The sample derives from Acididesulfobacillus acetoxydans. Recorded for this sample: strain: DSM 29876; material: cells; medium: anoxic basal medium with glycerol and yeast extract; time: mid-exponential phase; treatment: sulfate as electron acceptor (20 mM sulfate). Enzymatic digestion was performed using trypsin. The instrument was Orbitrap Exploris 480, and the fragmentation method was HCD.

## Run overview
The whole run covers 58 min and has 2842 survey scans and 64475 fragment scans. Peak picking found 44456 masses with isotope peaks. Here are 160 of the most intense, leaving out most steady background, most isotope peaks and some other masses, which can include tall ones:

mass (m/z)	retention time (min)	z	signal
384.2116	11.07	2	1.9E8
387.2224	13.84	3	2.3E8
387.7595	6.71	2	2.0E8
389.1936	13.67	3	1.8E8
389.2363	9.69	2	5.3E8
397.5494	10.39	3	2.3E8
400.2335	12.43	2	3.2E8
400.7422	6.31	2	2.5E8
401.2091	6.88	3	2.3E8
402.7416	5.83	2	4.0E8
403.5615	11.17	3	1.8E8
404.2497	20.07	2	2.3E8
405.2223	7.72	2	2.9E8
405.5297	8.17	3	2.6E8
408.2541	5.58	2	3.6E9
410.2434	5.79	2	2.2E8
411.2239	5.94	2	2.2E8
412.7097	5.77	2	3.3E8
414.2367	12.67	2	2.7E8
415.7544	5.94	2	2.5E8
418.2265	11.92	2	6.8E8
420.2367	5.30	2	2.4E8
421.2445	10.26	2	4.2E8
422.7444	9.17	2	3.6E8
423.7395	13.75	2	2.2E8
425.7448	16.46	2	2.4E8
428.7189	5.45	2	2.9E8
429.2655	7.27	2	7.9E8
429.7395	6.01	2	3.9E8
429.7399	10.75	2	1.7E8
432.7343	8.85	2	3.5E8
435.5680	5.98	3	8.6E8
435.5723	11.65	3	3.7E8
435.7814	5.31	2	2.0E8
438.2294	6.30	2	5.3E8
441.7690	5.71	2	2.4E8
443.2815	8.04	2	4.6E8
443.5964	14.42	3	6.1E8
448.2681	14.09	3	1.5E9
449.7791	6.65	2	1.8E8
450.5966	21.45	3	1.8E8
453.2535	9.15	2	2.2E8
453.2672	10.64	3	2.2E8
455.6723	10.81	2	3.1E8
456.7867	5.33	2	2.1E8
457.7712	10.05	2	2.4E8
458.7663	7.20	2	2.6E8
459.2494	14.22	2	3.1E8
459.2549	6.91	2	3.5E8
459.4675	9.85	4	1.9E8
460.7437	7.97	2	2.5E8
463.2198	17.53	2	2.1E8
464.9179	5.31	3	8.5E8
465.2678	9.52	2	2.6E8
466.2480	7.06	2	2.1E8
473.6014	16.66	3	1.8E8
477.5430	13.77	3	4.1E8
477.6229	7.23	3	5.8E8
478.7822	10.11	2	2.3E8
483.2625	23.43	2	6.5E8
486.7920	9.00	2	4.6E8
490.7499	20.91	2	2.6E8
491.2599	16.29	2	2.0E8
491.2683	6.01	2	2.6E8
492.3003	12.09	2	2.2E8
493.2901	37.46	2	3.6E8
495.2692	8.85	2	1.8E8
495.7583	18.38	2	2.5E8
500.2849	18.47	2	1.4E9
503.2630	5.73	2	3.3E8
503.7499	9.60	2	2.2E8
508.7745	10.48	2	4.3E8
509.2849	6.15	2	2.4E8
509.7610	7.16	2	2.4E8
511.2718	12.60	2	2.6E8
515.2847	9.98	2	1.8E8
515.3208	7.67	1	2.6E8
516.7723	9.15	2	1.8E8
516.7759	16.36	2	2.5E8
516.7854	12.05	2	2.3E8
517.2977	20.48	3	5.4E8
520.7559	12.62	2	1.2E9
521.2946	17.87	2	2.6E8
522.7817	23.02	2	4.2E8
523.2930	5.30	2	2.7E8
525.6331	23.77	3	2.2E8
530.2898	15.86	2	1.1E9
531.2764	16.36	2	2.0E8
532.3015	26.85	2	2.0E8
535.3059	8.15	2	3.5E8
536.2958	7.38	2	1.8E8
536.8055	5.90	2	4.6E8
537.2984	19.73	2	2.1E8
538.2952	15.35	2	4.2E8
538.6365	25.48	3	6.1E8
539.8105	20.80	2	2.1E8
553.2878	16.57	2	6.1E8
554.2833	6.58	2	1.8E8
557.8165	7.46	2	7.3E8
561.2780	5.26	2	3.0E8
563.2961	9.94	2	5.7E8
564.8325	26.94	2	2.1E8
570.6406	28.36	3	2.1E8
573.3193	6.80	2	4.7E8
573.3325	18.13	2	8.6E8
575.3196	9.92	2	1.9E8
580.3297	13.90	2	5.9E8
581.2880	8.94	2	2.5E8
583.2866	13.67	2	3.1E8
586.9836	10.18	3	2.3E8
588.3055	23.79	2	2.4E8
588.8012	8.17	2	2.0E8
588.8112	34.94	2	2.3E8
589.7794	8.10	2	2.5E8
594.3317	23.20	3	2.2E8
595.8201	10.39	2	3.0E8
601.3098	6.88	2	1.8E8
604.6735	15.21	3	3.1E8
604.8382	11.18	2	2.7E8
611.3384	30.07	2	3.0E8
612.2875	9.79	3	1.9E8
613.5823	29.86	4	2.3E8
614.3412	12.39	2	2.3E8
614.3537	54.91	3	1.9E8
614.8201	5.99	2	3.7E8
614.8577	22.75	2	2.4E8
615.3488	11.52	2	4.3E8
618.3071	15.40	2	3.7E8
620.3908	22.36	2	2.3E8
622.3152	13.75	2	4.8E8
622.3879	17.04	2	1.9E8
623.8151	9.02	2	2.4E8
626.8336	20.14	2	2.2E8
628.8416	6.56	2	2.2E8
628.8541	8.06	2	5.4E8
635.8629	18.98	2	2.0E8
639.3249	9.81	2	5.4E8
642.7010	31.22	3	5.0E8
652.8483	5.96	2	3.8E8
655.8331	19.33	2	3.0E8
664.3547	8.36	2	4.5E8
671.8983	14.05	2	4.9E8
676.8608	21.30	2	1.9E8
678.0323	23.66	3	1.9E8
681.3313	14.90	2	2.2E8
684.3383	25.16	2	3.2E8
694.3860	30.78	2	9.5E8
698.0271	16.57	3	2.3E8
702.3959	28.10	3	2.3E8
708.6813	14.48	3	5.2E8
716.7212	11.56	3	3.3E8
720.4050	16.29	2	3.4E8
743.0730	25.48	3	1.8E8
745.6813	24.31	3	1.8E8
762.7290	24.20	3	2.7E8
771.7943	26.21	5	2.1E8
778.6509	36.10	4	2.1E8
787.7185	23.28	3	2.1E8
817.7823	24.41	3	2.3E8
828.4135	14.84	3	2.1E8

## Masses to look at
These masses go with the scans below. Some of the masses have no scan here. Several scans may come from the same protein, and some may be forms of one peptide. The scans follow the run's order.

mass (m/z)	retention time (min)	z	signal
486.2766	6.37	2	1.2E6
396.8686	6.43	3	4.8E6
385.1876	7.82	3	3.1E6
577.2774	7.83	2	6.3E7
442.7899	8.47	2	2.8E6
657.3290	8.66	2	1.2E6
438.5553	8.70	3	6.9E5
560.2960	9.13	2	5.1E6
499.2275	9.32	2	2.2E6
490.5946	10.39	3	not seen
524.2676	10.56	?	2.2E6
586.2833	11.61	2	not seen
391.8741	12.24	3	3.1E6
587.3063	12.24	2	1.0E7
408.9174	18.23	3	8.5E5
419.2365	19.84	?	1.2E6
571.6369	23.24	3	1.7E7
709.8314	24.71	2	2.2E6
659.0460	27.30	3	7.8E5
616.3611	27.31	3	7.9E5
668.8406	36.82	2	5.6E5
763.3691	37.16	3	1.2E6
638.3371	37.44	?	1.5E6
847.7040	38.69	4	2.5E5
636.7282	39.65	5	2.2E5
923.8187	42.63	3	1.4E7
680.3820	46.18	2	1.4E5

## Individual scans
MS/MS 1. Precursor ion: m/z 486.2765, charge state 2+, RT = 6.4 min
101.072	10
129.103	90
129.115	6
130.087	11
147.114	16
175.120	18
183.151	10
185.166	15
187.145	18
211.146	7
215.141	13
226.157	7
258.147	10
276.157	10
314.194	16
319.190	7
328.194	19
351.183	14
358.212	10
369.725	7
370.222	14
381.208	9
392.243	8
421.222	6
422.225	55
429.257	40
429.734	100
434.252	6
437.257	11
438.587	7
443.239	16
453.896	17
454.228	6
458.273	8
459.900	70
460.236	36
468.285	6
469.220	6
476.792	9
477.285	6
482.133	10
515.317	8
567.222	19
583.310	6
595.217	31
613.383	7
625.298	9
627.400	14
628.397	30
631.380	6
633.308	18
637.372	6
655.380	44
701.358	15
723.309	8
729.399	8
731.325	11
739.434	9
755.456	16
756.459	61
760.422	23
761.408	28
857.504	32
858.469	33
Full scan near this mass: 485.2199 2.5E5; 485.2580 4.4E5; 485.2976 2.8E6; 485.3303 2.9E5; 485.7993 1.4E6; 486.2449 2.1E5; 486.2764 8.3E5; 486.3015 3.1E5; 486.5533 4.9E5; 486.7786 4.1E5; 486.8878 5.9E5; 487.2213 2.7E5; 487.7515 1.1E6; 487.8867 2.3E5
Identified fragments: 129.103 is y1-18; 130.087 is y1-17; 147.114 is y1; 183.151 is a2; 211.146 is b2; 258.147 is y2-18; 276.157 is y2; 381.208 is y6^2+; 421.222 is y7-17^2+; 429.734 is y7^2+; 468.285 is b4; 583.310 is internal PKEVE; 633.308 is y5; 761.408 is y6; 858.469 is y7
Ranked matches:
1) LPKEVEEK	firm, 99%
Protein: Lon protease (lon, A0A8S0WDQ5)

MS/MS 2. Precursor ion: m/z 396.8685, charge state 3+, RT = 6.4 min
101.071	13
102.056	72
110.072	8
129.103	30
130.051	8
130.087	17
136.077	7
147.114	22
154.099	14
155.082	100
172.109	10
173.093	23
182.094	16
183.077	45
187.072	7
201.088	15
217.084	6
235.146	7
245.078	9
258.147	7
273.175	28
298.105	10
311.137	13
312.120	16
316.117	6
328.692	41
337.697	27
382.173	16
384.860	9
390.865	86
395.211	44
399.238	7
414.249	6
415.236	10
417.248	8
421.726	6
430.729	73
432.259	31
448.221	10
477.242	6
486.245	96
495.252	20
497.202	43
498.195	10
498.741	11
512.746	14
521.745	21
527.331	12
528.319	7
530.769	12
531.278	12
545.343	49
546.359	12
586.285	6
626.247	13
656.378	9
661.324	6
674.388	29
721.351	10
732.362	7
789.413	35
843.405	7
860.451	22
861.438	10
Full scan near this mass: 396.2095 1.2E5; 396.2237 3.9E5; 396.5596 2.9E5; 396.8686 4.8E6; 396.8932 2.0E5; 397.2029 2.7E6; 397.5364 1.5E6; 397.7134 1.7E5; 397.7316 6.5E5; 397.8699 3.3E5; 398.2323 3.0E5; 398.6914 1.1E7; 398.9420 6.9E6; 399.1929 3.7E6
Identified fragments: 101.071 is a1; 102.056 is E immonium; 129.103 is y1-18; 130.087 is y1-17; 147.114 is y1; 172.109 is a2; 173.093 is internal AE-28; 182.094 is b2-18; 183.077 is b2-17; 187.072 is internal AD; 201.088 is internal AE; 217.084 is internal DE-28; 245.078 is internal DE; 258.147 is y2-18; 273.175 is y4^2+; 298.105 is internal EAD-18; 311.137 is b3-18; 312.120 is b3-17; 316.117 is internal EAD; 328.692 is y5-18^2+; 337.697 is y5^2+; 382.173 is b4-18; 390.865 is parent-18^3+; 395.211 is y6^2+; 399.238 is internal ELR; 414.249 is y3-18; 415.236 is y3-17; 421.726 is y7-18^2+; 430.729 is y7^2+; 432.259 is y3; 448.221 is b8-18^2+; 486.245 is y8-18^2+; 495.252 is y8^2+; 497.202 is b5-18; 512.746 is b9-18^2+; 521.745 is b9^2+; 527.331 is y4-18; 528.319 is y4-17; 530.769 is y9^2+; 545.343 is y4; 626.247 is b6-18; 656.378 is y5-18; 674.388 is y5; 789.413 is y6; 860.451 is y7
Ranked matches:
1) QAEADELREK	firm, 99%
Protein: Lon protease (lon, A0A8S0WDQ5)

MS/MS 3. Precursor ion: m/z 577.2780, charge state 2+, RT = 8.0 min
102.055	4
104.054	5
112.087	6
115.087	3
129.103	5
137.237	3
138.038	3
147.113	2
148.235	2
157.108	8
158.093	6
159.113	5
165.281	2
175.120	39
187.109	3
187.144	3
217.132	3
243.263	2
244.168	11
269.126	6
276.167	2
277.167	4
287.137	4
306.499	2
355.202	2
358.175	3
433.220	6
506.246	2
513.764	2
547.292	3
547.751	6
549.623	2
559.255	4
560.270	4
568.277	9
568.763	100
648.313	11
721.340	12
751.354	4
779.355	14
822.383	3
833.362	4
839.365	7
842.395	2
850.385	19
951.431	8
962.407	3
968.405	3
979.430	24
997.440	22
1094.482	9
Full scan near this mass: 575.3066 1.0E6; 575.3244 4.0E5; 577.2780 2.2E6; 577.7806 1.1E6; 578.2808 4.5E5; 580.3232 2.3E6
Identified fragments: 102.055 is E immonium; 104.054 is M immonium; 112.087 is R-17 immonium; 157.108 is y1-18; 158.093 is y1-17; 175.120 is y1; 287.137 is y2-17; 358.175 is y3-17; 433.220 is b3; 506.246 is y4; 568.277 is parent-18^2+; 568.763 is parent-17^2+; 648.313 is b5; 721.340 is y6; 751.354 is a6; 779.355 is b6; 833.362 is b7-17; 850.385 is b7; 962.407 is b8-17; 979.430 is b8; 997.440 is y8
Ranked matches:
1) RFESQMAER	firm, 99%
Protein: Lysine--tRNA ligase (lysS, A0A8S0W1U6)

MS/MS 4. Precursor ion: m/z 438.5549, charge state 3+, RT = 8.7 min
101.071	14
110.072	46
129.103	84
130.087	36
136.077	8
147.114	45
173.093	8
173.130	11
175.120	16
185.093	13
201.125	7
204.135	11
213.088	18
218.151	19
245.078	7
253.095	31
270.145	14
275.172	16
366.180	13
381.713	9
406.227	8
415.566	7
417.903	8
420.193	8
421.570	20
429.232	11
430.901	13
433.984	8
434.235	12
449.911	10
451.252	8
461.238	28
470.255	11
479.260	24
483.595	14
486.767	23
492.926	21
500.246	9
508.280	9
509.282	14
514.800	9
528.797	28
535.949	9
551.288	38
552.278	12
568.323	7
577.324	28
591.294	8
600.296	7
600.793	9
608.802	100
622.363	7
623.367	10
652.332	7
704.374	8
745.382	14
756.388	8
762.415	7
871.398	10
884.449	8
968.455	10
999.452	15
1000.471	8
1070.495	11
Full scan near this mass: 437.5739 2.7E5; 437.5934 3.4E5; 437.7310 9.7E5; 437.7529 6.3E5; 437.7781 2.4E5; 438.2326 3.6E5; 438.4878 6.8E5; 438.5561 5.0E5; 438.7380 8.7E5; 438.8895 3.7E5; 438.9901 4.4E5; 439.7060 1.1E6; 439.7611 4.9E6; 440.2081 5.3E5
Identified fragments: 101.071 is Q immonium; 129.103 is y1-18; 130.087 is y1-17; 147.114 is y1; 185.093 is a2; 201.125 is y2-17; 213.088 is b2; 218.151 is y2; 451.252 is y9^2+; 486.767 is y10^2+; 551.288 is y11^2+; 600.296 is y6-17; 608.802 is y12^2+; 968.455 is b10
Ranked matches:
1) PDEAGAREAAQAK	firm, 99%
Protein: Lysine--tRNA ligase (lysS, A0A8S0W1U6)

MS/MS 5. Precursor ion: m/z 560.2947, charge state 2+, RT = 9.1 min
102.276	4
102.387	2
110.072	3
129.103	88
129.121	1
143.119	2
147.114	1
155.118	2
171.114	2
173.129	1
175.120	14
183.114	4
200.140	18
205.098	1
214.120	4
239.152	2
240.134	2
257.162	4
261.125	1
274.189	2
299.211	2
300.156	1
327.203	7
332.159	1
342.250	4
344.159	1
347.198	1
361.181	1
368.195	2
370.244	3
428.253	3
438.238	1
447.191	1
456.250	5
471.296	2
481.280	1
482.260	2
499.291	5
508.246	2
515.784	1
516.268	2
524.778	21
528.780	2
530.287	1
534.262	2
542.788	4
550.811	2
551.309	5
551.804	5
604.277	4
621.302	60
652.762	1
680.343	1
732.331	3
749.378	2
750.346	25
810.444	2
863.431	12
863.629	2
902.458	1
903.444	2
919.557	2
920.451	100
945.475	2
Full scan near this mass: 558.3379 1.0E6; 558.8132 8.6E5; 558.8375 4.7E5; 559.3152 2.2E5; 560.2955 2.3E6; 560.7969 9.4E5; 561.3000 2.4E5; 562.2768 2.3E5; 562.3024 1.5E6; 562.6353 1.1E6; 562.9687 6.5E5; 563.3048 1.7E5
Identified fragments: 143.119 is internal GL-28; 171.114 is internal GL; 175.120 is y1; 183.114 is b2-17; 200.140 is b2; 239.152 is b3-18; 240.134 is b3-17; 257.162 is b3; 261.125 is internal PY; 299.211 is internal KGL; 300.156 is internal GLE; 342.250 is a4; 344.159 is y3-17; 361.181 is y3; 370.244 is b4; 428.253 is internal KGLE; 447.191 is internal PYAD; 471.296 is a5; 481.280 is b5-18; 482.260 is b5-17; 499.291 is b5; 516.268 is y9-17^2+; 524.778 is y9^2+; 604.277 is y5-17; 621.302 is y5; 732.331 is y6-18; 750.346 is y6; 863.431 is y7; 920.451 is y8; 945.475 is b9
Ranked matches:
1) AKGLEPYADR	firm, 99%
Protein: Lysine--tRNA ligase (lysS, A0A8S0W1U6)

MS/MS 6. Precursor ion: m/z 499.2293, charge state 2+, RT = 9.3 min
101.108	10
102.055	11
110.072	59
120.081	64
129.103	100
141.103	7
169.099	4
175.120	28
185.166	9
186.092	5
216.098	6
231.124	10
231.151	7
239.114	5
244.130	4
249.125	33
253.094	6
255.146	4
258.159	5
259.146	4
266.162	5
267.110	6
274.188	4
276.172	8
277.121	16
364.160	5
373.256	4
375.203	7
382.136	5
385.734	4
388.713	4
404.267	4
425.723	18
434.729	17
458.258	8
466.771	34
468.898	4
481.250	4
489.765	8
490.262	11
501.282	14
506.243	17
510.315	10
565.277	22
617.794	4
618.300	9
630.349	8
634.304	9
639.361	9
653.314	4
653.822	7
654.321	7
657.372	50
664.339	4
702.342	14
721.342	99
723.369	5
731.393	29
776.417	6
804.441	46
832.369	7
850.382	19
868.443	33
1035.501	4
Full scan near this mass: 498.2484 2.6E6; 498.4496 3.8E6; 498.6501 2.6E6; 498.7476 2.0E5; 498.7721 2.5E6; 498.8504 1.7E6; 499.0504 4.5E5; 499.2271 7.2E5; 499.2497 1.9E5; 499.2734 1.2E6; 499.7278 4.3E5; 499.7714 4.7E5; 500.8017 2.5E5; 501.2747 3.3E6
Against scan 3, the neutral mass is about 156.10 Da lighter. Shared peaks include that scan's y1, y4 and y6. Moved by the same mass: scan 3's b3 to 277.121 (b2 here).
Identified fragments: 102.055 is E immonium; 120.081 is F immonium; 175.120 is y1; 249.125 is a2; 277.121 is b2; 364.160 is b3; 375.203 is y3; 506.243 is y4; 634.304 is y5; 721.342 is y6; 832.369 is y7-18; 850.382 is y7
Ranked matches:
1) FESQMAER	firm, 99%
Protein: Lysine--tRNA ligase (lysS, A0A8S0W1U6)

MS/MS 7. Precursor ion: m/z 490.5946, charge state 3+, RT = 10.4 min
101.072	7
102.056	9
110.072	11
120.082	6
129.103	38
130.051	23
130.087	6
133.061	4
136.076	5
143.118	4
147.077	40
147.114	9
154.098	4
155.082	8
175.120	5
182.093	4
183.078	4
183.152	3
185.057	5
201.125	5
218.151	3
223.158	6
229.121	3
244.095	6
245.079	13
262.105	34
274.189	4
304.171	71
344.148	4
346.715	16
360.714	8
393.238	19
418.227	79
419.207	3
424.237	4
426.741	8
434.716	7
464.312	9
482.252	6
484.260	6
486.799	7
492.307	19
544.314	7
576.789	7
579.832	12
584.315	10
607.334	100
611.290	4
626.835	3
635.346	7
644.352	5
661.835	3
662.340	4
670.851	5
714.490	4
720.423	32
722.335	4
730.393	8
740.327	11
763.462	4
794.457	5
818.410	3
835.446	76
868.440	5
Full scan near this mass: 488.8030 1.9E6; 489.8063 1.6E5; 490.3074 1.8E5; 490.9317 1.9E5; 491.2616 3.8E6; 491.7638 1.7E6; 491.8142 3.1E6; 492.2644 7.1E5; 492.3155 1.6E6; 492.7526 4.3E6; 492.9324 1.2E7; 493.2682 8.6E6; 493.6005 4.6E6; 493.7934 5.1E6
Identified fragments: 101.072 is Q immonium; 102.056 is E immonium; 129.103 is y1-18; 130.087 is y1-17; 147.114 is y1; 155.082 is a2; 183.078 is b2; 201.125 is y2-17; 218.151 is y2; 486.799 is y8^2+; 544.314 is y9^2+; 579.832 is y10^2+; 635.346 is y11-18^2+; 644.352 is y11^2+; 662.340 is b12^2+
Ranked matches:
1) [-17.0265]-QAEADELREKVAK	good, 90%
Protein: Lon protease (lon, A0A8S0WDQ5)
Looks chimeric with: RVHVDIDQ (2+, m/z 491.26): 147.077 is y1; 262.105 is y2; 393.238 is b3; 492.307 is b4; 607.334 is b5; 720.423 is b6; 835.446 is b7

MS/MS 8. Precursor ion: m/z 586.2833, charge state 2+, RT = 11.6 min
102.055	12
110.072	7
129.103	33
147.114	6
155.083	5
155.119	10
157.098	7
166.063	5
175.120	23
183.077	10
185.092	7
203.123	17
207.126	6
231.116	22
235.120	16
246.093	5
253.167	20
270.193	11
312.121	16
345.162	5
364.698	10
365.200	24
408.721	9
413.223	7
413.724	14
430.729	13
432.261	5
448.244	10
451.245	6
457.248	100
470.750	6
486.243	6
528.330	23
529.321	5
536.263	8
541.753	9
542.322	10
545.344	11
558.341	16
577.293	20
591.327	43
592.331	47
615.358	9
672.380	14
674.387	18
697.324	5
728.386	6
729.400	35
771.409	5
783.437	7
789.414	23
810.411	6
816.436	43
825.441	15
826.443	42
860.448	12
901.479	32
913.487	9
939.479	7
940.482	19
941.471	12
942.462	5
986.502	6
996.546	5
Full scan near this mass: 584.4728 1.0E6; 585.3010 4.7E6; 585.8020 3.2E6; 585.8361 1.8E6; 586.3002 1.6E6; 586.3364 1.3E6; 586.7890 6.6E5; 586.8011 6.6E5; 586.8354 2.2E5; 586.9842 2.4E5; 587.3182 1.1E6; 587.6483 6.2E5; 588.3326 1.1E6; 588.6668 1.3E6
Compared with scan 2, this peptide measures about 17.03 Da lighter. Recurring here: that scan's y1, y3, y4, y5, y6, y7 and y7^2+.
Identified fragments: 102.055 is E immonium; 129.103 is y1-18; 147.114 is y1; 155.083 is a2; 183.077 is b2; 312.121 is b3; 430.729 is y7^2+; 432.261 is y3; 486.243 is y8-18^2+; 545.344 is y4; 674.387 is y5; 771.409 is y6-18; 789.414 is y6; 860.448 is y7
Ranked matches:
1) [-17.0265]-QAEADELREK	good, 90%
Protein: Lon protease (lon, A0A8S0WDQ5)
Looks chimeric with: VMNPHPFTAR (2+, m/z 585.30): 175.120 is y1; 231.116 is b2; 345.162 is b3; 591.327 is y5; 728.386 is y6; 825.441 is y7; 939.479 is y8

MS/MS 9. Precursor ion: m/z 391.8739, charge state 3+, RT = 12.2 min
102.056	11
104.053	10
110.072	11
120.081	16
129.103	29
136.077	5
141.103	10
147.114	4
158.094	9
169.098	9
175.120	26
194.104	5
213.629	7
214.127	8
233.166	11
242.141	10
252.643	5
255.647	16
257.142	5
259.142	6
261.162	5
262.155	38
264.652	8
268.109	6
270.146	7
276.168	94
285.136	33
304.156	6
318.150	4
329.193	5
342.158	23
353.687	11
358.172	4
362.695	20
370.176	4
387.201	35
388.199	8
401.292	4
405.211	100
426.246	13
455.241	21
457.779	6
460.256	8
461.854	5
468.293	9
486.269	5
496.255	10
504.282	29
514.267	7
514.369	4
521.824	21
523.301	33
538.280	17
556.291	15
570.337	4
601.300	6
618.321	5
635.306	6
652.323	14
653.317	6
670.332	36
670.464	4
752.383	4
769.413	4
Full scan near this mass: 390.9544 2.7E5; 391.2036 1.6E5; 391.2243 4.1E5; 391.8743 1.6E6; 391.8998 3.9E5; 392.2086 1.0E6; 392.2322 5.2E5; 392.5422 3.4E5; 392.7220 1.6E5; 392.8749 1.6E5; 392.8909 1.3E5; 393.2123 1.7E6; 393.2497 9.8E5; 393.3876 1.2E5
Identified fragments: 102.056 is E immonium; 110.072 is H immonium; 120.081 is F immonium; 158.094 is y1-17; 175.120 is y1; 194.104 is y3-18^2+; 252.643 is y4^2+; 257.142 is a2; 259.142 is y2-17; 276.168 is y2; 285.136 is b2; 342.158 is b3; 387.201 is y3-18; 405.211 is y3; 455.241 is b4; 486.269 is y4-18; 504.282 is y4; 538.280 is b5-18; 556.291 is b5; 601.300 is y5-17; 618.321 is y5; 652.323 is b6-18; 670.332 is b6; 752.383 is b7-17
Ranked matches:
1) FHGLTNVETR	firm, 99%
Protein: Lysine--tRNA ligase (lysS, A0A8S0W1U6)

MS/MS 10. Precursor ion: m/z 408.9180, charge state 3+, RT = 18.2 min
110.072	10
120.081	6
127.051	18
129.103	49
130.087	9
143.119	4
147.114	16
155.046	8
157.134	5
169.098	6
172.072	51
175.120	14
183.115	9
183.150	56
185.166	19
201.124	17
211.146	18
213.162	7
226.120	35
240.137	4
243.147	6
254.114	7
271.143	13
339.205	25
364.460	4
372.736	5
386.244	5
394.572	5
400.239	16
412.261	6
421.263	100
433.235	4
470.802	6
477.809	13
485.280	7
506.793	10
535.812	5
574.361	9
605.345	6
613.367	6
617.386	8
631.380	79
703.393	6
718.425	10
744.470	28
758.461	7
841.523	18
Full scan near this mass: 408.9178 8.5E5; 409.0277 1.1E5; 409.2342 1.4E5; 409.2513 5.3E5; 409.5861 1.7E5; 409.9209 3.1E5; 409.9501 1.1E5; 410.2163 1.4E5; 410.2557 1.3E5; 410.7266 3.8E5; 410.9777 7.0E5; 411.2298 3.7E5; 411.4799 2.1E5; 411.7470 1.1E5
Identified fragments: 129.103 is y1-18; 130.087 is y1-17; 147.114 is y1; 155.046 is b2-17; 172.072 is b2; 183.150 is internal LP-28; 185.166 is internal VL-28; 211.146 is internal LP; 213.162 is internal VL; 243.147 is a3; 254.114 is b3-17; 271.143 is b3; 372.736 is y7^2+; 386.244 is y3-18; 412.261 is y8-18^2+; 421.263 is y8^2+; 477.809 is y9^2+; 574.361 is y5; 613.367 is y6-18; 631.380 is y6; 744.470 is y7; 841.523 is y8
Ranked matches:
1) GNVLPIGGLKEK	firm, 99%
Protein: Lon protease (lon, A0A8S0WDQ5)

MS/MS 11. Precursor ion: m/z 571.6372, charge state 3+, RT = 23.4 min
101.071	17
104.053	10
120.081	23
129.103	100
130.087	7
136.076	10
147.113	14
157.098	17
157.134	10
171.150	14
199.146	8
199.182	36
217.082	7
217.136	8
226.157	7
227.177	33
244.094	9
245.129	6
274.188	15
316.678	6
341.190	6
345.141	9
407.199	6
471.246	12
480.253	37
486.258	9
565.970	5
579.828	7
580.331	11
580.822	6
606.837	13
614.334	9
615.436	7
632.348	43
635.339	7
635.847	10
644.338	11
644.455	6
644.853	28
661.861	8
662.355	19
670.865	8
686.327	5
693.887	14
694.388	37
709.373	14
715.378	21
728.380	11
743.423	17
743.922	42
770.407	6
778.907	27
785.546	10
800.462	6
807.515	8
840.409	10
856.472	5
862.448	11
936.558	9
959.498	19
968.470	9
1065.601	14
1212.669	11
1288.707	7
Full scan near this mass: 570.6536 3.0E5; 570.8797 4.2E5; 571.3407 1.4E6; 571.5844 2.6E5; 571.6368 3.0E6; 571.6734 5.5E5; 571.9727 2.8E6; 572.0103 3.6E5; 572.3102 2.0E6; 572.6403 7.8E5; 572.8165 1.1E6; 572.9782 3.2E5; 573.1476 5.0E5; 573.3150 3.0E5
Identified fragments: 101.071 is Q immonium; 120.081 is F immonium; 129.103 is a2; 130.087 is y1-17; 136.076 is Y immonium; 147.113 is y1; 157.098 is b2; 345.141 is internal TDQ; 606.837 is y10^2+; 644.455 is y6; 661.861 is y11-18^2+; 662.355 is y11-17^2+; 670.865 is y11^2+; 728.380 is y12^2+; 778.907 is y13^2+; 807.515 is y7; 936.558 is y8; 1065.601 is y9; 1212.669 is y10
Ranked matches:
1) GVTDQFEEYAKLGKK	firm, 99%
Protein: Lon protease (lon, A0A8S0WDQ5)
Looks chimeric with: FGYKNVMQIPKMEK (3+, m/z 571.64): 407.199 is y3; 632.348 is y5; 709.373 is b6; 840.409 is b7; 968.470 is b8

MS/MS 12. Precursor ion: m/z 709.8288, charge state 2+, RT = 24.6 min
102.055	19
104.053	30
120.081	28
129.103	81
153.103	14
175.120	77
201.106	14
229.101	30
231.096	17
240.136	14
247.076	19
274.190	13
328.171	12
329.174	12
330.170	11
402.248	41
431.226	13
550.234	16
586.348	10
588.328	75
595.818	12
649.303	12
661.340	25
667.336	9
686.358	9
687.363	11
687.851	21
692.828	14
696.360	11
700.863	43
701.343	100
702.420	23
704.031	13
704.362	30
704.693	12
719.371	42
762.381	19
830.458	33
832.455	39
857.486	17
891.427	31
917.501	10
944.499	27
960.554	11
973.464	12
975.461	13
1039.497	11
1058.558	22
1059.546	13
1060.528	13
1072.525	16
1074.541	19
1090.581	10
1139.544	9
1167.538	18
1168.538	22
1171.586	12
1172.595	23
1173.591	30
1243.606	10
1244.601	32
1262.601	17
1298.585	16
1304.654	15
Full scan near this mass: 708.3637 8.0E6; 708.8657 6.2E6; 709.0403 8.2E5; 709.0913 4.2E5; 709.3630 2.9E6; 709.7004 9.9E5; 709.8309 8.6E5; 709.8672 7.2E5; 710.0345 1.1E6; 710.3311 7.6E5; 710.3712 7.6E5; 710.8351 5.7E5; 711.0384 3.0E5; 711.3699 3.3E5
Identified fragments: 102.055 is E immonium; 104.053 is M immonium; 175.120 is y1; 247.076 is b2; 274.190 is y2; 402.248 is y3; 588.328 is y4; 830.458 is y6; 944.499 is y7; 1058.558 is y8; 1172.595 is y9; 1173.591 is y9 M+1
Ranked matches:
1) MDNNNELWQVR	firm, 99%
Protein: Lysine--tRNA ligase (lysS, A0A8S0W1U6)
Looks chimeric with: RYDDVLEFEKLSAEERK (3+, m/z 709.70): 719.371 is y6; 762.381 is b6; 832.455 is y7; 891.427 is b7; 960.554 is y8; 1167.538 is b9

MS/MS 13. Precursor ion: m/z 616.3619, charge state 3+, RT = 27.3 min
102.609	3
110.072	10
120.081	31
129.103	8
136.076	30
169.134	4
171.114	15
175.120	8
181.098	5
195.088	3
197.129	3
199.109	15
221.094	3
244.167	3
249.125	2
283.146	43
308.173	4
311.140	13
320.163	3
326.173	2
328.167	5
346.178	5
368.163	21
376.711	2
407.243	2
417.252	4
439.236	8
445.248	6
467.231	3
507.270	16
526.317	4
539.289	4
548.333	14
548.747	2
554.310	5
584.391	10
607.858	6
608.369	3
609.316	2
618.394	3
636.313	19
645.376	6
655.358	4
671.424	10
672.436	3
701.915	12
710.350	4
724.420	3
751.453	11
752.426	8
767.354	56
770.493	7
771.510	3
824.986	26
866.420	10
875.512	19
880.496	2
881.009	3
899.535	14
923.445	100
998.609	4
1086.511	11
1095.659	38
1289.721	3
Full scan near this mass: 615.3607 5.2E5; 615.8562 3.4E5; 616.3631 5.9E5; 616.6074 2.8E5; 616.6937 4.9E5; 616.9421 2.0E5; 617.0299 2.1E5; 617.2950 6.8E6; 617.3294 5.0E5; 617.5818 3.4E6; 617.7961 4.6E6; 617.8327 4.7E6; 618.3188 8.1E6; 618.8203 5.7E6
Identified fragments: 110.072 is H immonium; 120.081 is F immonium; 169.134 is internal PV-28; 171.114 is a2; 175.120 is y1; 181.098 is b2-18; 195.088 is internal GH; 197.129 is internal PV; 199.109 is b2; 249.125 is internal TF; 308.173 is internal IGH; 326.173 is internal PVE; 328.167 is b3-18; 346.178 is b3; 376.711 is b7^2+; 407.243 is internal VIGH; 417.252 is a4; 445.248 is b4; 539.289 is b10^2+; 548.333 is y10^2+; 584.391 is y5; 607.858 is y11-18^2+; 645.376 is y12^2+; 671.424 is y6; 701.915 is y13^2+; 751.453 is y14^2+; 770.493 is y7; 824.986 is y15^2+; 875.512 is y16^2+; 899.535 is y8; 998.609 is y9; 1095.659 is y10
Ranked matches:
1) PTFVIGHPVEVSPLAKR	firm, 99%
Protein: Lysine--tRNA ligase (lysS, A0A8S0W1U6)

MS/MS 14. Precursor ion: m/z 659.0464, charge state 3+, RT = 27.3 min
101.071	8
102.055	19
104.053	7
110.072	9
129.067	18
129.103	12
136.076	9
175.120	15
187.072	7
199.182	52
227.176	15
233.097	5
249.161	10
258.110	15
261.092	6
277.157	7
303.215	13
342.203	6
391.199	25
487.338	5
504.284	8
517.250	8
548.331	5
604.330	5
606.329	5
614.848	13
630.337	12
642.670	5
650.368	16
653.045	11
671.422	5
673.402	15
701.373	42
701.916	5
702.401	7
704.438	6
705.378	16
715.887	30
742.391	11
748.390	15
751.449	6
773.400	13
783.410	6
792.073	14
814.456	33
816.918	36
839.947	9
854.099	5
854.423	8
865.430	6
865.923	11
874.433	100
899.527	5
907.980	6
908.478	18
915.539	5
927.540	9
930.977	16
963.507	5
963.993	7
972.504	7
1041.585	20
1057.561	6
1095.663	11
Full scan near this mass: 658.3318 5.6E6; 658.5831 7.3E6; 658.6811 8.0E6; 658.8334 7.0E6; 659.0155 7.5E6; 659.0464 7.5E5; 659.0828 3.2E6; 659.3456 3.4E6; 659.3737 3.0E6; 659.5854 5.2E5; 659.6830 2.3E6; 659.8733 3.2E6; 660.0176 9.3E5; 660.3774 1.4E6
Against scan 13, the neutral mass is about 128.05 Da heavier. The two peak together, so the shorter may have broken off the longer in the ion source. The peaks in common include that scan's y1, y6, y8, y10, y10^2+, y13^2+ and y14^2+.
Identified fragments: 101.071 is a1; 102.055 is E immonium; 110.072 is H immonium; 175.120 is y1; 303.215 is y2; 487.338 is y4; 548.331 is y10^2+; 653.045 is parent-18^3+; 671.422 is y6; 701.916 is y13^2+; 751.449 is y14^2+; 899.527 is y8; 1095.663 is y10
Ranked matches:
1) QPTFVIGHPVEVSPLAKR	good, 90%
Protein: Lysine--tRNA ligase (lysS, A0A8S0W1U6)

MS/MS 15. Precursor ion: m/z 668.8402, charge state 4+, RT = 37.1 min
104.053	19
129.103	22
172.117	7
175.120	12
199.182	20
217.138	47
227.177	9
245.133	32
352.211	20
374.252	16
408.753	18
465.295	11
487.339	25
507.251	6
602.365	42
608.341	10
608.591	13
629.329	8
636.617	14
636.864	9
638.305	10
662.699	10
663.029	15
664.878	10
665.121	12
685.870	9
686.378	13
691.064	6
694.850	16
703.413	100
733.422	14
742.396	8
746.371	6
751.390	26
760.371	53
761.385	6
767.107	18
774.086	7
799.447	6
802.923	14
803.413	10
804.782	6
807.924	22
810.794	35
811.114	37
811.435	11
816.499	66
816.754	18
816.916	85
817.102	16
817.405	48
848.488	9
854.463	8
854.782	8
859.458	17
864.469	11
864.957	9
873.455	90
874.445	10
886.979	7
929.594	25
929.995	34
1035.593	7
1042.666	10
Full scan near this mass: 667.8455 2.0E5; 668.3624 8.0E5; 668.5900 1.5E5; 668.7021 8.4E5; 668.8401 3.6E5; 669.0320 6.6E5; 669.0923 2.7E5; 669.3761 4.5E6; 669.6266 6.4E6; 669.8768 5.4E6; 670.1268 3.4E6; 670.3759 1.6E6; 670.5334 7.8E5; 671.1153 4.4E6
Identified fragments: no ion series assigned
Ranked matches: unknown

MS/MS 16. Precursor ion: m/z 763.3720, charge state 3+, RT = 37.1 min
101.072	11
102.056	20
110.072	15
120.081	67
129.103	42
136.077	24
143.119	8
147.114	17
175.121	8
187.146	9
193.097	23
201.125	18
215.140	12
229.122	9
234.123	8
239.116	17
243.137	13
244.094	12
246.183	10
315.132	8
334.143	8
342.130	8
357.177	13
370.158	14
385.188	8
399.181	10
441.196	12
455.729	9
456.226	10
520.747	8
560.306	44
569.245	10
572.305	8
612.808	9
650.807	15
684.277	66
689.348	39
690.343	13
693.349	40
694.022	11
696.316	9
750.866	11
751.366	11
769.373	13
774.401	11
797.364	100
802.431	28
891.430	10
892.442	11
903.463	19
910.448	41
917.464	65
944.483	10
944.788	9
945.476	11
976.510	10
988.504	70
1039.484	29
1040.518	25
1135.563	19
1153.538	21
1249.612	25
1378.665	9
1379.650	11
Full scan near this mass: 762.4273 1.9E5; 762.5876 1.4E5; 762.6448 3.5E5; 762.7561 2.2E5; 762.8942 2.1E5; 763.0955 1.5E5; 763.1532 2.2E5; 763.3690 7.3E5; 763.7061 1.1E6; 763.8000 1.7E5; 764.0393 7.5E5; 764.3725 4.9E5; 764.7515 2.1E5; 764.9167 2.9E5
Identified fragments: 101.072 is Q immonium; 102.056 is E immonium; 110.072 is H immonium; 120.081 is F immonium; 129.103 is y1-18; 147.114 is y1; 201.125 is internal DI-28; 229.122 is internal DI; 239.116 is b2; 243.137 is y4-18^2+; 244.094 is internal QD; 246.183 is y2; 315.132 is internal AQD; 334.143 is internal FAD; 357.177 is internal QDI; 370.158 is b3; 399.181 is b7^2+; 441.196 is b4; 455.729 is b8^2+; 456.226 is b8^2+ M+1; 560.306 is y5; 569.245 is b5; 650.807 is b11^2+; 684.277 is b6; 689.348 is y6; 769.373 is a7; 797.364 is b7; 802.431 is y7; 892.442 is b8-18; 910.448 is b8; 917.464 is y8; 988.504 is y9; 1039.484 is b9; 1135.563 is y10; 1153.538 is b10; 1249.612 is y11; 1378.665 is y12
Ranked matches:
1) THMAQDIIENFADLEGQEVK	firm, 99%
Protein: Lysine--tRNA ligase (lysS, A0A8S0W1U6)

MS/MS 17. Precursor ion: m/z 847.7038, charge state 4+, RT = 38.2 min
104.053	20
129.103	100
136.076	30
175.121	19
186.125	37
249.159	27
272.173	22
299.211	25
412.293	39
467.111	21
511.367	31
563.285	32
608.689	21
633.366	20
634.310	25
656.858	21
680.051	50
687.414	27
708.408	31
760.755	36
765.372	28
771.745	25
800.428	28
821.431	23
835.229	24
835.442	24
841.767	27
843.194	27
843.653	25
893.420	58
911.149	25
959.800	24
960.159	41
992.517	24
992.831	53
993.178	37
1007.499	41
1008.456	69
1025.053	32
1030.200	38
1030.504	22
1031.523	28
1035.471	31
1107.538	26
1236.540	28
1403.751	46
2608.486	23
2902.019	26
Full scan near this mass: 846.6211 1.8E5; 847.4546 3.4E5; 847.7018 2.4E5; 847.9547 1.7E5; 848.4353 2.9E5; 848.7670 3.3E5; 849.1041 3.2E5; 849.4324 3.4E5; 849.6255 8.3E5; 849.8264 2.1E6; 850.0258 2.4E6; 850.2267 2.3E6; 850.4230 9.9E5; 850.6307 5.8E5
Identified fragments: no ion series assigned
Ranked matches: no peptide assigned

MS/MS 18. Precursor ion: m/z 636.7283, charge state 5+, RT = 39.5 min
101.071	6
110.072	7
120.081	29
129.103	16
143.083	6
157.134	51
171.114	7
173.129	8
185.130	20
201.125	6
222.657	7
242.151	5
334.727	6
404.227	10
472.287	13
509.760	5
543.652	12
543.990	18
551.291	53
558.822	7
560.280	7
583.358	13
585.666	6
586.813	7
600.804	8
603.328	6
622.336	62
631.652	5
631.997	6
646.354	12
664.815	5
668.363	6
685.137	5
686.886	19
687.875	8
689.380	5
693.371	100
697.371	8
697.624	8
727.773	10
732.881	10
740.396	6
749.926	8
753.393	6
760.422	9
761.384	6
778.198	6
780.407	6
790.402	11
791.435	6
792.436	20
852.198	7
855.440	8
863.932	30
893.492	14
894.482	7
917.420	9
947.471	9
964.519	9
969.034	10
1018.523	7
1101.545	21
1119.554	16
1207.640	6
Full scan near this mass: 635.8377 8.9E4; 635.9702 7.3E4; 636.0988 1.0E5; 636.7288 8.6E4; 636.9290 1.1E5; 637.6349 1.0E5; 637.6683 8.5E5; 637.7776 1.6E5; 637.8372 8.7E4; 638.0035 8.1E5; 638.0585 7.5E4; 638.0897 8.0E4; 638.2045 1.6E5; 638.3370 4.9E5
Identified fragments: no ion series assigned
Ranked matches: unidentified
A peptide near this m/z would explain some peaks: ALFDEKGWATVAAFQTR (3+, m/z 637.67): 185.130 is b2; 404.227 is y3; 551.291 is y4; 693.371 is y6; 761.384 is b7; 792.436 is y7; 964.519 is y9; 1119.554 is b10

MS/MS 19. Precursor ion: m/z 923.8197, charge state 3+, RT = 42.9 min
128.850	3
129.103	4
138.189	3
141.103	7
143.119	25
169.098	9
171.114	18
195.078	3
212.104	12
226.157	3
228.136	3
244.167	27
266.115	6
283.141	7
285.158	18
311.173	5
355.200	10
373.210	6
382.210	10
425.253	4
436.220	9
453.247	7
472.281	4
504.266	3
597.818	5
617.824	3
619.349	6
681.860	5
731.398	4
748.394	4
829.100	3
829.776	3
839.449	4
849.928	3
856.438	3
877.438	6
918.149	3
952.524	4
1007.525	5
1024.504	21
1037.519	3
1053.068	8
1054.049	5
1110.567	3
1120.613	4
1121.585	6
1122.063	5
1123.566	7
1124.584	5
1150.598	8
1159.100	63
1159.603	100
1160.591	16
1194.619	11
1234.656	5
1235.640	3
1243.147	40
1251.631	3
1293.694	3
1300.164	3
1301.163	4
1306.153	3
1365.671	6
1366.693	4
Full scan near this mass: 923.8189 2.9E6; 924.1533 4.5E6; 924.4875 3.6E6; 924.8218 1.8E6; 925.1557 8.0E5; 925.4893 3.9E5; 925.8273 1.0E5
Identified fragments: 129.103 is y1-18; 141.103 is internal PA-28; 143.119 is a2; 169.098 is internal PA; 171.114 is b2; 212.104 is internal NP; 226.157 is y2-18; 228.136 is internal LN; 244.167 is y2; 283.141 is internal NPA; 285.158 is b3; 355.200 is y3-18; 373.210 is y3; 382.210 is b4; 425.253 is a5; 436.220 is b5-17; 453.247 is b5; 472.281 is y4; 619.349 is y5; 748.394 is y6; 829.100 is y22^3+; 877.438 is y7; 918.149 is parent-17^3+; 1024.504 is y8; 1053.068 is y18^2+; 1110.567 is y19^2+; 1123.566 is y9; 1150.598 is y20-17^2+; 1159.100 is y20^2+; 1159.603 is y20^2+ M+1; 1160.591 is b12-18; 1194.619 is y21^2+; 1243.147 is y22^2+; 1251.631 is y10; 1300.164 is y23^2+; 1365.671 is y11
Ranked matches:
1) GLNPAPDATRGQIINQVFEEFVEPK	firm, 99%
Protein: Lysine--tRNA ligase (lysS, A0A8S0W1U6)

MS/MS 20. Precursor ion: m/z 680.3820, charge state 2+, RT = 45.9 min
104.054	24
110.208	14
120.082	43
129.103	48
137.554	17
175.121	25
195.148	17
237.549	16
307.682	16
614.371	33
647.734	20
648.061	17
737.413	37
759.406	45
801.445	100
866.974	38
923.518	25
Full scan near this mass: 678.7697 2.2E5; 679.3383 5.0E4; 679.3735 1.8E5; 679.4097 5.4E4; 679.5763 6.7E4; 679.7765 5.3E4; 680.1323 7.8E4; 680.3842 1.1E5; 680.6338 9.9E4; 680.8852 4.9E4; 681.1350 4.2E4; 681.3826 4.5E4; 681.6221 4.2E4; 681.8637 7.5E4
Identified fragments: no ion series assigned
Ranked matches: unidentified

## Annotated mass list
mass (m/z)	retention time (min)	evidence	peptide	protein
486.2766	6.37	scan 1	LPKEVEEK	lon
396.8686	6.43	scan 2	QAEADELREK	lon
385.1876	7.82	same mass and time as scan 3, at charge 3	RFESQMAER	lysS
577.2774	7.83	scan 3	RFESQMAER	lysS
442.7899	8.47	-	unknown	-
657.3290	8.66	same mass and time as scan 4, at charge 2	PDEAGAREAAQAK	lysS
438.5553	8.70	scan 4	PDEAGAREAAQAK	lysS
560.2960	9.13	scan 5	AKGLEPYADR	lysS
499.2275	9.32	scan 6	FESQMAER	lysS
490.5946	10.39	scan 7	[-17.0265]-QAEADELREKVAK	lon
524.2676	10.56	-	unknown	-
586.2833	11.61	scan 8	[-17.0265]-QAEADELREK	lon
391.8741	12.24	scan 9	FHGLTNVETR	lysS
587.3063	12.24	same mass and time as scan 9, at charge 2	FHGLTNVETR	lysS
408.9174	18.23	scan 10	GNVLPIGGLKEK	lon
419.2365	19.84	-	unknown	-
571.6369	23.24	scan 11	GVTDQFEEYAKLGKK	lon
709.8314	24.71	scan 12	MDNNNELWQVR	lysS
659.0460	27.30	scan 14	QPTFVIGHPVEVSPLAKR	lysS
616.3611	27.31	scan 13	PTFVIGHPVEVSPLAKR	lysS
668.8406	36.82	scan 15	unknown	-
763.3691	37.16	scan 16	THMAQDIIENFADLEGQEVK	lysS
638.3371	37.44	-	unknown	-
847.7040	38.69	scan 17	unknown	-
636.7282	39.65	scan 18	unknown	-
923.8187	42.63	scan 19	GLNPAPDATRGQIINQVFEEFVEPK	lysS
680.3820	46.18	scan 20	unknown	-

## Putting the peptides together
- Scans 1, 2, 7, 8, 10 and 11: 5 peptides of Lon protease (lon, A0A8S0WDQ5). These scans cover residues 130-144, 245-257, 260-267 and 708-719 of its 804 residues.
- Scans 3, 4, 5, 6, 9, 12, 13, 14, 16 and 19: 10 peptides of Lysine--tRNA ligase (lysS, A0A8S0W1U6). These scans cover residues 1-11, 20-29, 33-52, 139-148, 327-364, 367-384 and 420-428 of its 492 residues.